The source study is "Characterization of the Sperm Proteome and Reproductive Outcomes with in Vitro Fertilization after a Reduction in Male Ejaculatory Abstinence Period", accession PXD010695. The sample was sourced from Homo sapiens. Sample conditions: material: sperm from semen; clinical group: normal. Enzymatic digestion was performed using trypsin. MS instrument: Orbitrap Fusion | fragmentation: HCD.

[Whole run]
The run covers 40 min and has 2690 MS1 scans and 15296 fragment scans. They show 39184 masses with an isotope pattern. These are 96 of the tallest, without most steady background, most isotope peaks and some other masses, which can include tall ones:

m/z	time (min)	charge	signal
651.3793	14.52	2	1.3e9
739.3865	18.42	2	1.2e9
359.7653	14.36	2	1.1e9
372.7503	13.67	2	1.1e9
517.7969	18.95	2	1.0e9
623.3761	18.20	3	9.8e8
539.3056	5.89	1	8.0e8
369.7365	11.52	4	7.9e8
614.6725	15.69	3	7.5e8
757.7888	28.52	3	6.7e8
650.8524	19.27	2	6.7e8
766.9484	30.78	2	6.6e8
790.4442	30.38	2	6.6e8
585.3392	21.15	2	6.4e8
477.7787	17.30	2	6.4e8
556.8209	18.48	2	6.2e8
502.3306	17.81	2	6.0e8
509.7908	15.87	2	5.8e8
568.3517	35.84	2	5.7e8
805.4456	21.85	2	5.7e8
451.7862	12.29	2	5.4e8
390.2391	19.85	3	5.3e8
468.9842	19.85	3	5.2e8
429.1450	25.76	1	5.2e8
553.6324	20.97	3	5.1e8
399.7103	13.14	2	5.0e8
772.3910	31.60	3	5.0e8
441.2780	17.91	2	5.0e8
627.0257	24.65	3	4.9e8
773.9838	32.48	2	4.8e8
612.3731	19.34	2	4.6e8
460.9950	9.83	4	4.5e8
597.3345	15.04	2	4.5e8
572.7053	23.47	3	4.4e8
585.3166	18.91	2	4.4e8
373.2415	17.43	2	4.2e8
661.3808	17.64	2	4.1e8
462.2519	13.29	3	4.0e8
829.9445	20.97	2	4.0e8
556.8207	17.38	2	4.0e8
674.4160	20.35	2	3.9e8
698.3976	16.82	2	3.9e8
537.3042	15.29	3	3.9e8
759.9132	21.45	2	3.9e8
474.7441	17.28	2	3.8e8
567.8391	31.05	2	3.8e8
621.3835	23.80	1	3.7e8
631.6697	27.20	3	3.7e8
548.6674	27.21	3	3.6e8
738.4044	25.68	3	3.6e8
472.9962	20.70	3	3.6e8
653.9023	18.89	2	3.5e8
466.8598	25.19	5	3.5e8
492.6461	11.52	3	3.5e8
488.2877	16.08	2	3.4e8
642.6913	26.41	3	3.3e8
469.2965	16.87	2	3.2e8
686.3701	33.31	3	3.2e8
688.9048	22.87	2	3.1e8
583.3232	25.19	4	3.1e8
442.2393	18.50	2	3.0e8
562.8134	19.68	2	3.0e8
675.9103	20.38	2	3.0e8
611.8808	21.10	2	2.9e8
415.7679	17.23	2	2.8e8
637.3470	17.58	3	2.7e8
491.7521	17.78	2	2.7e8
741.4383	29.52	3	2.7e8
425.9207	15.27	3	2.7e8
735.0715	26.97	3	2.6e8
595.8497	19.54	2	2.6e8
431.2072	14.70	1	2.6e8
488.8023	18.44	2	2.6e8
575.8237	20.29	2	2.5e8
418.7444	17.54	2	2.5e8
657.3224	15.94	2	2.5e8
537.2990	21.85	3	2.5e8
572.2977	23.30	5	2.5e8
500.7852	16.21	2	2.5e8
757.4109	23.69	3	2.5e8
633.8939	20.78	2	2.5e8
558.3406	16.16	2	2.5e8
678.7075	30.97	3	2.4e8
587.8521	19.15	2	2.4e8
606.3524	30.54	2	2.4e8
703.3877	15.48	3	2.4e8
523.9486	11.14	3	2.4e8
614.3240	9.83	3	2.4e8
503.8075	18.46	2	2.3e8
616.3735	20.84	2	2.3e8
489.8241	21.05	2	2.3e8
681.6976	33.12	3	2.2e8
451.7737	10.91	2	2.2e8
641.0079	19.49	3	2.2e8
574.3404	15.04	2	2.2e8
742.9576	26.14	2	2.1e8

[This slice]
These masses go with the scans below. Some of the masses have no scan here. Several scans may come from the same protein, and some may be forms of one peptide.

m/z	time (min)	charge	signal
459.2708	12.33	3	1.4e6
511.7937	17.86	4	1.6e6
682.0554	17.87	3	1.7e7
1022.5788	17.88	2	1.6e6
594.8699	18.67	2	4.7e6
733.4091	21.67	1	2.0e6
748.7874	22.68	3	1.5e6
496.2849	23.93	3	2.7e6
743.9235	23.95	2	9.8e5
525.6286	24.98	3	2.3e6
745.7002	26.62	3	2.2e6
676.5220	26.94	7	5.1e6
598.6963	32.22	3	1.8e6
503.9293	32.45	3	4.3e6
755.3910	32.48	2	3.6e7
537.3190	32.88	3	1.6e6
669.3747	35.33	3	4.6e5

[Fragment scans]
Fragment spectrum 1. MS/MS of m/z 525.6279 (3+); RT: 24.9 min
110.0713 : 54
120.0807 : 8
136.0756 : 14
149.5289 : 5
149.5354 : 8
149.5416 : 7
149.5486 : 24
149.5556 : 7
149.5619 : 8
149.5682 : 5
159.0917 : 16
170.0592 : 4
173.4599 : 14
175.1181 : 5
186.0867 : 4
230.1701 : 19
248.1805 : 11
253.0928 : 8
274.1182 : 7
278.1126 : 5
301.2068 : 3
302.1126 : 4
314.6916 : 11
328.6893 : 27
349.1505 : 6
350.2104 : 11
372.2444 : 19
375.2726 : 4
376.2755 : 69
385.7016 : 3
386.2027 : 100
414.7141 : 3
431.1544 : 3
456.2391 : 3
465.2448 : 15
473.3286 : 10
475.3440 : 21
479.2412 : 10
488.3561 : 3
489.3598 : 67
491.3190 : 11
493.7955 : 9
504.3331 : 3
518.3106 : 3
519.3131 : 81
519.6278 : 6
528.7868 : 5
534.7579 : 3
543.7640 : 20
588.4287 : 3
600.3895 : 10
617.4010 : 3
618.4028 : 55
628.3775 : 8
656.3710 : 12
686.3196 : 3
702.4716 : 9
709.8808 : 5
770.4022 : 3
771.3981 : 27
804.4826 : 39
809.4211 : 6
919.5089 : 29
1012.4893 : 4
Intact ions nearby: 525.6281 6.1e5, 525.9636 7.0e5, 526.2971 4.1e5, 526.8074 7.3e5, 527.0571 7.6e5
Peaks accounted for: 110.07 is H immonium, 120.08 is F immonium, 159.09 is W immonium, 230.17 is tag ion, 253.09 is int(HD), 274.12 is int(DW-CO), 301.21 is b1, 302.11 is int(DW), 328.69 is b4(2+), 372.24 is b2, 376.28 is y1, 386.20 is b5(2+), 431.15 is int(DWE), 479.24 is b6(2+), 489.36 is y2, 491.32 is a3, 519.31 is b3, 519.63 is precursor-H2O(3+), 528.79 is y6(2+), 534.76 is b7-H2O(2+), 543.76 is b7(2+), 600.39 is y3-H2O, 618.40 is y3, 628.38 is a4, 656.37 is b4, 771.40 is b5, 804.48 is y4, 919.51 is y5
Likeliest peptide: (+229.16)-AAFHDWELK(+229.16)
ID confidence: 0.99
Lower-ranked matches: none

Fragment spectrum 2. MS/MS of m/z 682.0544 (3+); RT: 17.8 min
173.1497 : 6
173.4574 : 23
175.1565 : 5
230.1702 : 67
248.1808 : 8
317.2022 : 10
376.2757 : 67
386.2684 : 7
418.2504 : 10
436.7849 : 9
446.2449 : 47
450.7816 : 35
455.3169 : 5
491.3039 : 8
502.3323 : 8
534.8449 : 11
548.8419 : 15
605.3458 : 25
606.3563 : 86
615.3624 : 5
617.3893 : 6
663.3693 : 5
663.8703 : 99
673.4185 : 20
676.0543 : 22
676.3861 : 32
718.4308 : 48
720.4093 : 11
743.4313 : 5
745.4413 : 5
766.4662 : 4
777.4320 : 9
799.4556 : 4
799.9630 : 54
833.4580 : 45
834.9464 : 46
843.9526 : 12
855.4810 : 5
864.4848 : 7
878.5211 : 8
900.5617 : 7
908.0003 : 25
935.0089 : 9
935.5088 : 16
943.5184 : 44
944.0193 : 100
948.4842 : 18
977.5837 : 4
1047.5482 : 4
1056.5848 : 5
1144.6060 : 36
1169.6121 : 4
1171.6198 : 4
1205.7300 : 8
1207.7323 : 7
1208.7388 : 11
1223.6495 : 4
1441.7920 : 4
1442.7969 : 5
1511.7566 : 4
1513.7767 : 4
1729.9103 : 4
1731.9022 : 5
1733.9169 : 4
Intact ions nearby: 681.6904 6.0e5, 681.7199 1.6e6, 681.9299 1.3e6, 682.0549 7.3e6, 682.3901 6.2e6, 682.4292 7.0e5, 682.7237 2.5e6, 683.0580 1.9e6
Peaks accounted for: 230.17 is tag ion, 317.20 is b1, 376.28 is y1, 418.25 is a2, 446.24 is b2, 450.78 is b4(2+), 455.32 is int(PK(+229.16)), 491.30 is y2, 548.84 is b6(2+), 605.35 is y3, 606.36 is b7(2+), 663.87 is b8(2+), 676.05 is precursor-H2O(3+), 676.39 is precursor-NH3(3+), 718.43 is y4, 720.41 is b9(2+), 766.47 is int(PK(+229.16)PVD), 777.43 is b10(2+), 799.96 is y10(2+), 833.46 is y5, 834.95 is b11(2+), 855.48 is y11-H2O(2+), 864.48 is y11(2+), 900.56 is b4, 948.48 is y6, 1047.55 is y7, 1144.61 is y8
Likeliest peptide: (+229.16)-SEPK(+229.16)PVDDINDK(+229.16)
ID confidence: 0.99
Lower-ranked matches: none

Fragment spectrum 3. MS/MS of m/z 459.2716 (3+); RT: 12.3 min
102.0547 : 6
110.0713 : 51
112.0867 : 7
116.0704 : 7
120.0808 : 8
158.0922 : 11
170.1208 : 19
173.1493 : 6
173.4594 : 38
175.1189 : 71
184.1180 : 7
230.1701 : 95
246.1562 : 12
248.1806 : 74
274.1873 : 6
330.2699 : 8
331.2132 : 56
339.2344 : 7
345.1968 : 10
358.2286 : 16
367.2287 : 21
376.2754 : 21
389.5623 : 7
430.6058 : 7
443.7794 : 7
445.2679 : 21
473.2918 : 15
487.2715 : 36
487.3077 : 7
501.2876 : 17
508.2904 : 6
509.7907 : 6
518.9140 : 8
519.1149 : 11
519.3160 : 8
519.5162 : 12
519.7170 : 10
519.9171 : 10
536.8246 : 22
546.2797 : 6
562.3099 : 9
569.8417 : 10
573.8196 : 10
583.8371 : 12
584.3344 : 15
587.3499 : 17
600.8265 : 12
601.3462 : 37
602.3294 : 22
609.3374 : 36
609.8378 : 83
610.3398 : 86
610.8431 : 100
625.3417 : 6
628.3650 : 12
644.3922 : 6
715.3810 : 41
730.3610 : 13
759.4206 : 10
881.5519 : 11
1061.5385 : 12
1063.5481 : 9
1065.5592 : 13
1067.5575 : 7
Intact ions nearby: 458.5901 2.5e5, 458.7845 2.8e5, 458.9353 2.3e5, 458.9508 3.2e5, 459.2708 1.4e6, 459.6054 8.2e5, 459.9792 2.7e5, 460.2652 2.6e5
Peaks accounted for: 102.05 is E immonium, 112.09 is R-NH3 immonium, 158.09 is y1-NH3, 175.12 is y1, 230.17 is tag ion, 331.21 is y3(2+), 358.23 is b1, 445.27 is y5(2+), 487.27 is b2, 509.79 is y6(2+), 536.82 is b5(2+), 601.35 is b6(2+), 644.39 is y3-NH3, 715.38 is b4, 759.42 is y4-NH3
Likeliest peptide: (+229.16)-QELDK(+229.16)ER
ID confidence: 0.98
Lower-ranked matches: none

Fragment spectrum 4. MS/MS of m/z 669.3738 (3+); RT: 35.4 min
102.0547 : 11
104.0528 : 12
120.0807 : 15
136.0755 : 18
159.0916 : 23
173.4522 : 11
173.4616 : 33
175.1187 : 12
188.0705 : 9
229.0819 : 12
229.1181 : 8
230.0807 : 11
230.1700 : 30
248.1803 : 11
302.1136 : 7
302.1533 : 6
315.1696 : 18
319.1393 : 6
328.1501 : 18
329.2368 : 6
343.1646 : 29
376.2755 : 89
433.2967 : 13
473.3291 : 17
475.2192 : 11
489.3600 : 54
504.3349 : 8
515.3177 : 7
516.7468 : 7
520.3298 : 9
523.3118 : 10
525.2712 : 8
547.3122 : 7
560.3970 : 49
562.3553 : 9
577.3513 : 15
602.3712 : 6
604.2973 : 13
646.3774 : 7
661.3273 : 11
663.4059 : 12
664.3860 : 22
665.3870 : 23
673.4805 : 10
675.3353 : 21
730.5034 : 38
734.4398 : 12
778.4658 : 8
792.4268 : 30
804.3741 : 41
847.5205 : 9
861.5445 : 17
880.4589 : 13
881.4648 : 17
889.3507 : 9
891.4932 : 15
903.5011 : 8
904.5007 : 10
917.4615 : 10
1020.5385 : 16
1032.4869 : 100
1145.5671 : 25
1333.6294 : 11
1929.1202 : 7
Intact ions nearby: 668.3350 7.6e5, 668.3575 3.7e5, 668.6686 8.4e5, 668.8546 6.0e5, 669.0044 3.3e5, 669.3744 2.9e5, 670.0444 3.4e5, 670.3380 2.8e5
Peaks accounted for: 102.05 is E immonium, 104.05 is M immonium, 229.12 is int(LD), 230.17 is tag ion, 302.15 is int(IMG), 376.28 is y1, 489.36 is y2, 560.40 is y3, 604.30 is b3, 673.48 is y4, 675.34 is b4, 730.50 is y5, 804.37 is b5, 861.54 is y6, 917.46 is b6, 1032.49 is b7, 1145.57 is b8, 1333.63 is b10
Likeliest peptide: (+229.16)-NEMAELDIMGLALK(+229.16)
ID confidence: 0.99
Lower-ranked matches: none

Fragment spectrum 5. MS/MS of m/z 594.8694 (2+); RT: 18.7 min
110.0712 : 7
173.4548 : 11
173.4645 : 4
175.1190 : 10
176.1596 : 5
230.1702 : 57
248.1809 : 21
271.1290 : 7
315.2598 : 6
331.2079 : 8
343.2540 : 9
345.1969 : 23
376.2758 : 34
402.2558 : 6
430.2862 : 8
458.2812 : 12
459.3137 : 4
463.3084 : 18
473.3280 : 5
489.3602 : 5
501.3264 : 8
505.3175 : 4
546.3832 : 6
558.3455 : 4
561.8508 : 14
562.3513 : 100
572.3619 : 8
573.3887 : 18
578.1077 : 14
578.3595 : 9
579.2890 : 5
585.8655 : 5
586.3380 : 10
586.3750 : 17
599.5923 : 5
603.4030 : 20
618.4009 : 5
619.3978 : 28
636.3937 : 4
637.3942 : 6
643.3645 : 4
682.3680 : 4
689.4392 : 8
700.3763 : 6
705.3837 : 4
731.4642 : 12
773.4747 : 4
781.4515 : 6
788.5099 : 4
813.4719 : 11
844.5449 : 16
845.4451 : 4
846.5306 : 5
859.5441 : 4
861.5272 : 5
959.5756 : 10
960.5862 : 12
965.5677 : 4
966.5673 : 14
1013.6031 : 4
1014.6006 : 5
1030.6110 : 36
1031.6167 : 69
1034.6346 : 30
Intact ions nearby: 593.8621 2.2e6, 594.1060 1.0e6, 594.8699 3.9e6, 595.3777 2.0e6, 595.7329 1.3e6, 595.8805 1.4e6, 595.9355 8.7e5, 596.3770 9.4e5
Peaks accounted for: 230.17 is tag ion, 345.20 is b1, 376.28 is y1, 430.29 is a2, 458.28 is b2, 489.36 is y2, 546.38 is y3, 558.35 is a3, 585.87 is precursor-H2O(2+), 586.34 is b3, 586.38 is y4-NH3, 603.40 is y4, 643.36 is b4, 682.37 is b5-H2O, 700.38 is b5, 731.46 is y5, 813.47 is b6, 844.54 is y6
Likeliest peptide: (+229.16)-DLQGGIK(+229.16)
ID confidence: 0.99
Lower-ranked matches: none
Further peaks fit a co-eluting peptide: (+229.16)-TAVAIEK(+229.16) [z=2] - 402.26 is b2, 501.33 is b3, 505.32 is y2, 572.36 is b4, 618.40 is y3, 689.44 is y4, 788.51 is y5, 859.54 is y6

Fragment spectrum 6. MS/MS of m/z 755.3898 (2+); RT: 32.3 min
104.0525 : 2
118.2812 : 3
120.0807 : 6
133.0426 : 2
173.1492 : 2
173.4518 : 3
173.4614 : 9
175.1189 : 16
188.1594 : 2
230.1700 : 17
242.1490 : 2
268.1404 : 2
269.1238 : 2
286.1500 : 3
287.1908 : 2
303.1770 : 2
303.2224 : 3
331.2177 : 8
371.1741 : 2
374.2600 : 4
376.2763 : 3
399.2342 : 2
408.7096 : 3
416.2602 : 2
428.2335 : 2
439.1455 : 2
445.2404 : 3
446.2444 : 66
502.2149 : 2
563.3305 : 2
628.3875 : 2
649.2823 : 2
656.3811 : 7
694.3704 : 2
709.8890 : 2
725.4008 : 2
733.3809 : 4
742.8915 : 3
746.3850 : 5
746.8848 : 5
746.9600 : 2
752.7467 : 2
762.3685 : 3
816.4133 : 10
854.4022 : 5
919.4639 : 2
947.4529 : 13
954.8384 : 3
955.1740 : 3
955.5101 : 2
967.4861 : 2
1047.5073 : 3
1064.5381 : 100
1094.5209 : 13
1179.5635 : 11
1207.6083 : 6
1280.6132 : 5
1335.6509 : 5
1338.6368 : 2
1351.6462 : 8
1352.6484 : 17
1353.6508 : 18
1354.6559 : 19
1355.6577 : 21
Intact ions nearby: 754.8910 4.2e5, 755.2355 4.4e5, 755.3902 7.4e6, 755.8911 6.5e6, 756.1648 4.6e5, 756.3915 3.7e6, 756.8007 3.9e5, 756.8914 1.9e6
Peaks accounted for: 104.05 is M immonium, 120.08 is F immonium, 133.04 is C(cam) immonium, 175.12 is y1, 230.17 is tag ion, 242.15 is int(LQ), 286.15 is y2-NH3, 303.18 is y2, 303.22 is a1, 331.22 is b1, 371.17 is int(PIC(+57.02)), 399.23 is y3-NH3, 416.26 is y3, 428.23 is b2-H2O, 439.15 is int(C(+57.02)MF), 446.24 is b2, 502.21 is int(PIC(+57.02)M), 563.33 is y4, 628.39 is a4, 649.28 is int(PIC(+57.02)MF), 656.38 is b4, 694.37 is y5, 746.39 is precursor-H2O(2+), 746.88 is precursor-NH3(2+), 762.37 is int(PIC(+57.02)MFL), 816.41 is b5, 854.40 is y6, 919.46 is a6, 947.45 is b6, 967.49 is y7, 1047.51 is y8-NH3, 1064.54 is y8, 1094.52 is b7, 1179.56 is y9, 1207.61 is b8
Likeliest peptide: (+229.16)-TDPIC(+57.02)MFLQR
ID confidence: 0.99
Lower-ranked matches: none

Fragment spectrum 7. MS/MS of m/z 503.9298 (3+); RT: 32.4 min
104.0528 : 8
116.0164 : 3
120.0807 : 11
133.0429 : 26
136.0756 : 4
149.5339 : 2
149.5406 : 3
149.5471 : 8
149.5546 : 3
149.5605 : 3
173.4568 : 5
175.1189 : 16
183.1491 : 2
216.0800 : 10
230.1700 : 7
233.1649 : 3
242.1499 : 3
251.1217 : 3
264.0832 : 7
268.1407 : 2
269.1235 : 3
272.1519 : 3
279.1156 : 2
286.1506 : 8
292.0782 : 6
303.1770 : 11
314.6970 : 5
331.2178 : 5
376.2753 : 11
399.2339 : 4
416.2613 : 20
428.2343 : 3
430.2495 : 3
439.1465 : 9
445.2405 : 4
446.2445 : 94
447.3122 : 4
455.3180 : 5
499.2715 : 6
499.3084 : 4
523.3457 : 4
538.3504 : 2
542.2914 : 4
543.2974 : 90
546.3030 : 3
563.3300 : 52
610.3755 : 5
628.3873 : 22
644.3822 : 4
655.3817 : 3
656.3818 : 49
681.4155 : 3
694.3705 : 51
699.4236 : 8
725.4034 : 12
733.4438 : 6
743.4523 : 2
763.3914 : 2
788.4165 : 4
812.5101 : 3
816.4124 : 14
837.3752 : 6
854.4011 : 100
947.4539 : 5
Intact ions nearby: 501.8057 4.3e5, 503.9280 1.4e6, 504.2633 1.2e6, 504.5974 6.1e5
Same neutral mass as scan 6, at another charge and at about the same time. The peaks in common include that scan's b5, b6, y1, y2, y3, y4, y5 and y6.
Peaks accounted for: 104.05 is M immonium, 120.08 is F immonium, 133.04 is C(cam) immonium, 175.12 is y1, 230.17 is tag ion, 242.15 is int(LQ), 251.12 is int(MF-CO), 264.08 is int(C(+57.02)M-CO), 279.12 is int(MF), 286.15 is y2-NH3, 292.08 is int(C(+57.02)M), 303.18 is y2, 331.22 is b1, 399.23 is y3-NH3, 416.26 is y3, 428.23 is b2-H2O, 439.15 is int(C(+57.02)MF), 446.24 is b2, 543.30 is b3, 546.30 is y4-NH3, 563.33 is y4, 628.39 is a4, 656.38 is b4, 694.37 is y5, 788.42 is a5, 816.41 is b5, 837.38 is y6-NH3, 854.40 is y6, 947.45 is b6
Likeliest peptide: (+229.16)-TDPIC(+57.02)MFLQR
ID confidence: 0.99
Lower-ranked matches: none

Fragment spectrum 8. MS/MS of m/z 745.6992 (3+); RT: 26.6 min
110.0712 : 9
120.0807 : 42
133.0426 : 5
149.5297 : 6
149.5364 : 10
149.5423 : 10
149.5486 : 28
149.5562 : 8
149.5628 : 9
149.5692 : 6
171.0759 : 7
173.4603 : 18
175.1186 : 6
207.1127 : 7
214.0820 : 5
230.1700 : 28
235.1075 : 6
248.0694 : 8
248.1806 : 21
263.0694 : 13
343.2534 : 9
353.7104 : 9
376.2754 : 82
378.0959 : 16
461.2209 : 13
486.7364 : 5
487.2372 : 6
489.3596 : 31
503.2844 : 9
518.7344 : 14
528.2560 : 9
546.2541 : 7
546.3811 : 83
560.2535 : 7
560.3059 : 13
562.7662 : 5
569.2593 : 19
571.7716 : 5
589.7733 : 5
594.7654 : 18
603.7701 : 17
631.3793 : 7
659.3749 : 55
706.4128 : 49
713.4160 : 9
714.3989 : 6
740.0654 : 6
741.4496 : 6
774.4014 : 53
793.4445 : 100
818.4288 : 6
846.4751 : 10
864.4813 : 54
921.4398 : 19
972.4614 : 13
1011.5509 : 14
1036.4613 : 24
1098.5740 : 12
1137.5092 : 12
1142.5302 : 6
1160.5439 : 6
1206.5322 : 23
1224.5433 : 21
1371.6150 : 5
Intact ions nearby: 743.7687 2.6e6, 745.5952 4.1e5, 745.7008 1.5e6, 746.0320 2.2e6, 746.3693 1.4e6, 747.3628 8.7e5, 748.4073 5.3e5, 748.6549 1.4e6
Peaks accounted for: 120.08 is F immonium, 133.04 is C(cam) immonium, 207.11 is int(SF-CO), 230.17 is tag ion, 235.11 is int(SF), 248.07 is int(SC(+57.02)), 263.07 is int(DM(+15.99)), 343.25 is b1, 353.71 is y4(2+), 376.28 is y1, 378.10 is int(DM(+15.99)D), 489.36 is y2, 503.28 is b2, 546.38 is y3, 560.31 is b3, 631.38 is a4, 659.37 is b4, 706.41 is y4, 774.40 is b5, 793.44 is y5, 846.48 is y6-H2O, 864.48 is y6, 921.44 is b6, 972.46 is b7-CH4SO, 1011.55 is y7, 1036.46 is b7, 1098.57 is y8, 1137.51 is b8, 1160.54 is b9-CH4SO, 1206.53 is b9-H2O, 1224.54 is b9, 1371.62 is b10
Likeliest peptide: (+229.16)-LC(+57.02)GVDM(+15.99)DTSFASC(+57.02)GLK(+229.16)
ID confidence: 0.99
Lower-ranked matches: none

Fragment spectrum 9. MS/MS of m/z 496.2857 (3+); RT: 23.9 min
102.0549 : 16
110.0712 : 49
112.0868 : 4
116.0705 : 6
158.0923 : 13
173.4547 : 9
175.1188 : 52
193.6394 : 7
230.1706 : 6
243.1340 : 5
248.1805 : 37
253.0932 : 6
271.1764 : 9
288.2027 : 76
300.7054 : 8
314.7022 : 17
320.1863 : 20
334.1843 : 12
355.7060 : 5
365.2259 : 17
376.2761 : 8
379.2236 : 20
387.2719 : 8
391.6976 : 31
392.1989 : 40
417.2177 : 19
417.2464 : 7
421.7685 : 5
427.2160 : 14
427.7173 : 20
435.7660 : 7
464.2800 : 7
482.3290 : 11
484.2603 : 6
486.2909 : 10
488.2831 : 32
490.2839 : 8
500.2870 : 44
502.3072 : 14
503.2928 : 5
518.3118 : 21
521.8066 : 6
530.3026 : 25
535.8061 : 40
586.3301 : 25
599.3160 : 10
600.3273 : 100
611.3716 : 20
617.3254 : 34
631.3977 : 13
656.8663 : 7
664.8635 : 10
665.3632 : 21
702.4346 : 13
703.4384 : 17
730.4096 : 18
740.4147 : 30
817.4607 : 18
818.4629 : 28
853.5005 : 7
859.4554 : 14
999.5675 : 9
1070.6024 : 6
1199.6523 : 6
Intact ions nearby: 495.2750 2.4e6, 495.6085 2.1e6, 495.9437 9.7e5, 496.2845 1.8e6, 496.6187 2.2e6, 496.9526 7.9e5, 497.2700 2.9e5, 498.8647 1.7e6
Peaks accounted for: 102.05 is E immonium, 112.09 is R-NH3 immonium, 158.09 is y1-NH3, 175.12 is y1, 193.64 is b1(2+), 230.17 is tag ion, 243.13 is int(IE), 271.18 is y2-NH3, 288.20 is y2, 314.70 is b3(2+), 379.22 is b4(2+), 417.25 is y3, 435.77 is b5(2+), 482.33 is b2-NH3, 488.28 is y4, 490.28 is precursor-H2O(3+), 500.29 is b6(2+), 535.81 is b7(2+), 599.32 is y5-H2O, 600.33 is b8(2+), 611.37 is b3-NH3, 617.33 is y5, 656.87 is b9(2+), 730.41 is y6, 740.41 is b4-NH3, 853.50 is b5-NH3, 859.46 is y7, 999.57 is b6, 1070.60 is b7, 1199.65 is b8
Likeliest peptide: (+229.16)-RIEELEAELR
ID confidence: 0.99
Lower-ranked matches: none

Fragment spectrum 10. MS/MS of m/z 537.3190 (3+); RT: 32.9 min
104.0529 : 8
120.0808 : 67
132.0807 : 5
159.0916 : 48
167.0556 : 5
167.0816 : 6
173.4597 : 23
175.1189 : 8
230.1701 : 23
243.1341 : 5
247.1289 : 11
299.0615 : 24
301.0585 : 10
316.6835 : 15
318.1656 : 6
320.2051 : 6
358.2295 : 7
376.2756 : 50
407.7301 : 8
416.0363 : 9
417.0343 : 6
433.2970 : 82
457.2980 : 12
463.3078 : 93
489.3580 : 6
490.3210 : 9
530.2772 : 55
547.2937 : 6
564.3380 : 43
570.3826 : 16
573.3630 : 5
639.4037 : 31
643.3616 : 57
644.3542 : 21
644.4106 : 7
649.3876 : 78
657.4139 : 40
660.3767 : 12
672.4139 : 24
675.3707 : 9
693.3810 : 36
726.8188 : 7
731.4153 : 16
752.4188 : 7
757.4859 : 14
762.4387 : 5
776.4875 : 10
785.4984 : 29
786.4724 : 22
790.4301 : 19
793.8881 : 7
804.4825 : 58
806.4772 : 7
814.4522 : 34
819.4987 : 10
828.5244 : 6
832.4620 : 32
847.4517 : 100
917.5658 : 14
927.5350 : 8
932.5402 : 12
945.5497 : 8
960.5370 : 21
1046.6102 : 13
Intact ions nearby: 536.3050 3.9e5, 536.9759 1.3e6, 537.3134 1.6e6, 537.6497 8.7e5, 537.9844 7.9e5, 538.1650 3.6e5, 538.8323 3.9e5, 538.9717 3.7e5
Peaks accounted for: 104.05 is M immonium, 120.08 is F immonium, 230.17 is tag ion, 358.23 is b1, 376.28 is y1, 433.30 is y2, 457.30 is b2, 564.34 is y3, 570.38 is b3, 639.40 is b4-H2O, 657.41 is b4, 675.37 is y4-H2O, 693.38 is y4, 776.49 is a5, 786.47 is b5-H2O, 804.48 is b5, 917.57 is b6, 1046.61 is b7
Likeliest peptide: (+229.16)-QVLSFIEMGK(+229.16)
ID confidence: 0.99
Lower-ranked matches: none

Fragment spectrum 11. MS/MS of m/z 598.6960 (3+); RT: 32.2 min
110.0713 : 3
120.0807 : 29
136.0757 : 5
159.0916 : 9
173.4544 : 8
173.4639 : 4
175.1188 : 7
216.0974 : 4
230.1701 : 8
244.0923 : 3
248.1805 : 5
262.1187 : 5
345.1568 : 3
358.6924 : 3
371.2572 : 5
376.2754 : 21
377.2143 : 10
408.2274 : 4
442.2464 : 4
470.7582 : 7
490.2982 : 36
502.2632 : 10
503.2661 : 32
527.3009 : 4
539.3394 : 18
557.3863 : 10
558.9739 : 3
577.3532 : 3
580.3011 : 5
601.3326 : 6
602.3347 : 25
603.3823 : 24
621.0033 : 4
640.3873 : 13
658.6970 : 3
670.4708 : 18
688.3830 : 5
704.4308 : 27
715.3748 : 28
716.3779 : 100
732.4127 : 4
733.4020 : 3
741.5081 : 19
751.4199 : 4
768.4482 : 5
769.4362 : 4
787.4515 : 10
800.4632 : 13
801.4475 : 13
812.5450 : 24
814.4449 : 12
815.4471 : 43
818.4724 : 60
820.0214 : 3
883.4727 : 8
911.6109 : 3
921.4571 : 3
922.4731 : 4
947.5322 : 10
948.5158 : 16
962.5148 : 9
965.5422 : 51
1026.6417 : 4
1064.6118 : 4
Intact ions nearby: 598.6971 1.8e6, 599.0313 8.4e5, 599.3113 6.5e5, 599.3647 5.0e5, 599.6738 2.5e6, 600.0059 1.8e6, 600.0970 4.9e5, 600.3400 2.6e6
Peaks accounted for: 136.08 is Y immonium, 230.17 is tag ion, 376.28 is y1, 539.34 is y2, 557.39 is b3, 640.39 is y3, 670.47 is b4, 741.51 is b5, 751.42 is y4-NH3, 768.45 is y4, 812.55 is b6, 883.47 is y5, 911.61 is b7, 1026.64 is b8
Likeliest peptide: (+229.16)-TLLLAAVDQTYK(+229.16)
ID confidence: 0.99
Lower-ranked matches: none

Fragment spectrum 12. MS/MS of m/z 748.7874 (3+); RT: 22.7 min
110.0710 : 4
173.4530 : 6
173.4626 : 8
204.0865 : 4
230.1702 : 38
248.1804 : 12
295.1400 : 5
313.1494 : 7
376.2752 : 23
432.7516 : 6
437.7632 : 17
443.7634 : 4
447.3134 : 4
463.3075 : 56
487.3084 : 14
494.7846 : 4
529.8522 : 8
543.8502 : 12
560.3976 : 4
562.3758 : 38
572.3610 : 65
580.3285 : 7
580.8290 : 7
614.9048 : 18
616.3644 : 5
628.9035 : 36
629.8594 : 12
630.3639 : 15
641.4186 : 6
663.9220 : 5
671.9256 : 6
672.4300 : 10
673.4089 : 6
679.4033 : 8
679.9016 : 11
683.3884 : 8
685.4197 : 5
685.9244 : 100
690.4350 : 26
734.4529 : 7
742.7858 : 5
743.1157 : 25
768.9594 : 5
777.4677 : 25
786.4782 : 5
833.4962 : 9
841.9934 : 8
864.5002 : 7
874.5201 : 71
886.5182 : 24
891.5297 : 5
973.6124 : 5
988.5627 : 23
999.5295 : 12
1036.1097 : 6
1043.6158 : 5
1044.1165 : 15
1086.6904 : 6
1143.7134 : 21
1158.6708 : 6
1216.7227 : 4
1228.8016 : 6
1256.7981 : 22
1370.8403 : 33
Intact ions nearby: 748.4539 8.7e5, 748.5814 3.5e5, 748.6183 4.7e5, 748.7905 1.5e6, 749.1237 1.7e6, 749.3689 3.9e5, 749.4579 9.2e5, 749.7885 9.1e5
Peaks accounted for: 230.17 is tag ion, 295.14 is int(PSQ-H2O), 313.15 is int(PSQ), 376.28 is y1, 437.76 is y6(2+), 463.31 is y2, 487.31 is b5(2+), 494.78 is y7(2+), 543.85 is b6(2+), 562.38 is y3, 572.36 is b7(2+), 628.90 is b8(2+), 672.43 is y4-H2O, 673.41 is y4-NH3, 679.90 is y11(2+), 685.92 is b9(2+), 690.44 is y4, 734.45 is b10(2+), 742.79 is precursor-H2O(3+), 743.12 is precursor-NH3(3+), 768.96 is b11-H2O(2+), 777.47 is y5, 841.99 is b12(2+), 874.52 is y6, 891.53 is b13(2+), 973.61 is b5, 988.56 is y7, 1086.69 is b6, 1143.71 is b7, 1158.67 is y9, 1228.80 is a8, 1256.80 is b8, 1370.84 is b9
Likeliest peptide: (+229.16)-LK(+229.16)EGSLGINPSQVSK(+229.16)
ID confidence: 0.99
Lower-ranked matches: none

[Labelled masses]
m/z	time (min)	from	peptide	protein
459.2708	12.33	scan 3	(+229.16)-QELDK(+229.16)ER	FSIP2
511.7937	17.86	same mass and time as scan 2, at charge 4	(+229.16)-SEPK(+229.16)PVDDINDK(+229.16)	FSIP2
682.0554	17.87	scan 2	(+229.16)-SEPK(+229.16)PVDDINDK(+229.16)	FSIP2
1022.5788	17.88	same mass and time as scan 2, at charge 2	(+229.16)-SEPK(+229.16)PVDDINDK(+229.16)	FSIP2
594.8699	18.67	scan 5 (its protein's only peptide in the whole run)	(+229.16)-DLQGGIK(+229.16)	RALBP1 (rests on one peptide)
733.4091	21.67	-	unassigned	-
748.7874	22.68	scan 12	(+229.16)-LK(+229.16)EGSLGINPSQVSK(+229.16)	FSIP2
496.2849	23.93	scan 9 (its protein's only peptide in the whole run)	(+229.16)-RIEELEAELR	HOMER2 (rests on one peptide)
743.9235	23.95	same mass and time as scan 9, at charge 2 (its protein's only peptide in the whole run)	(+229.16)-RIEELEAELR	HOMER2 (rests on one peptide)
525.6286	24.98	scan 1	(+229.16)-AAFHDWELK(+229.16)	FSIP2
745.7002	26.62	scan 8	(+229.16)-LC(+57.02)GVDM(+15.99)DTSFASC(+57.02)GLK(+229.16)	FSIP2
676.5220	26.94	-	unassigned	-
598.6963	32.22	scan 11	(+229.16)-TLLLAAVDQTYK(+229.16)	FSIP2
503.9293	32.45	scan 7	(+229.16)-TDPIC(+57.02)MFLQR	FSIP2
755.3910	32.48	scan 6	(+229.16)-TDPIC(+57.02)MFLQR	FSIP2
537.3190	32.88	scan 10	(+229.16)-QVLSFIEMGK(+229.16)	FSIP2
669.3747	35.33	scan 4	(+229.16)-NEMAELDIMGLALK(+229.16)	FSIP2

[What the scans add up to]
- Scans 1, 2, 3, 4, 6, 7, 8, 10, 11 and 12: 9 peptides of Fibrous sheath-interacting protein 2 (FSIP2, Q5CZC0). These scans cover residues 858-867, 1061-1069, 1251-1262, 1495-1510, 2016-2022, 3171-3185, 3287-3296, 4917-4928 and 5301-5314 of its 6907 residues.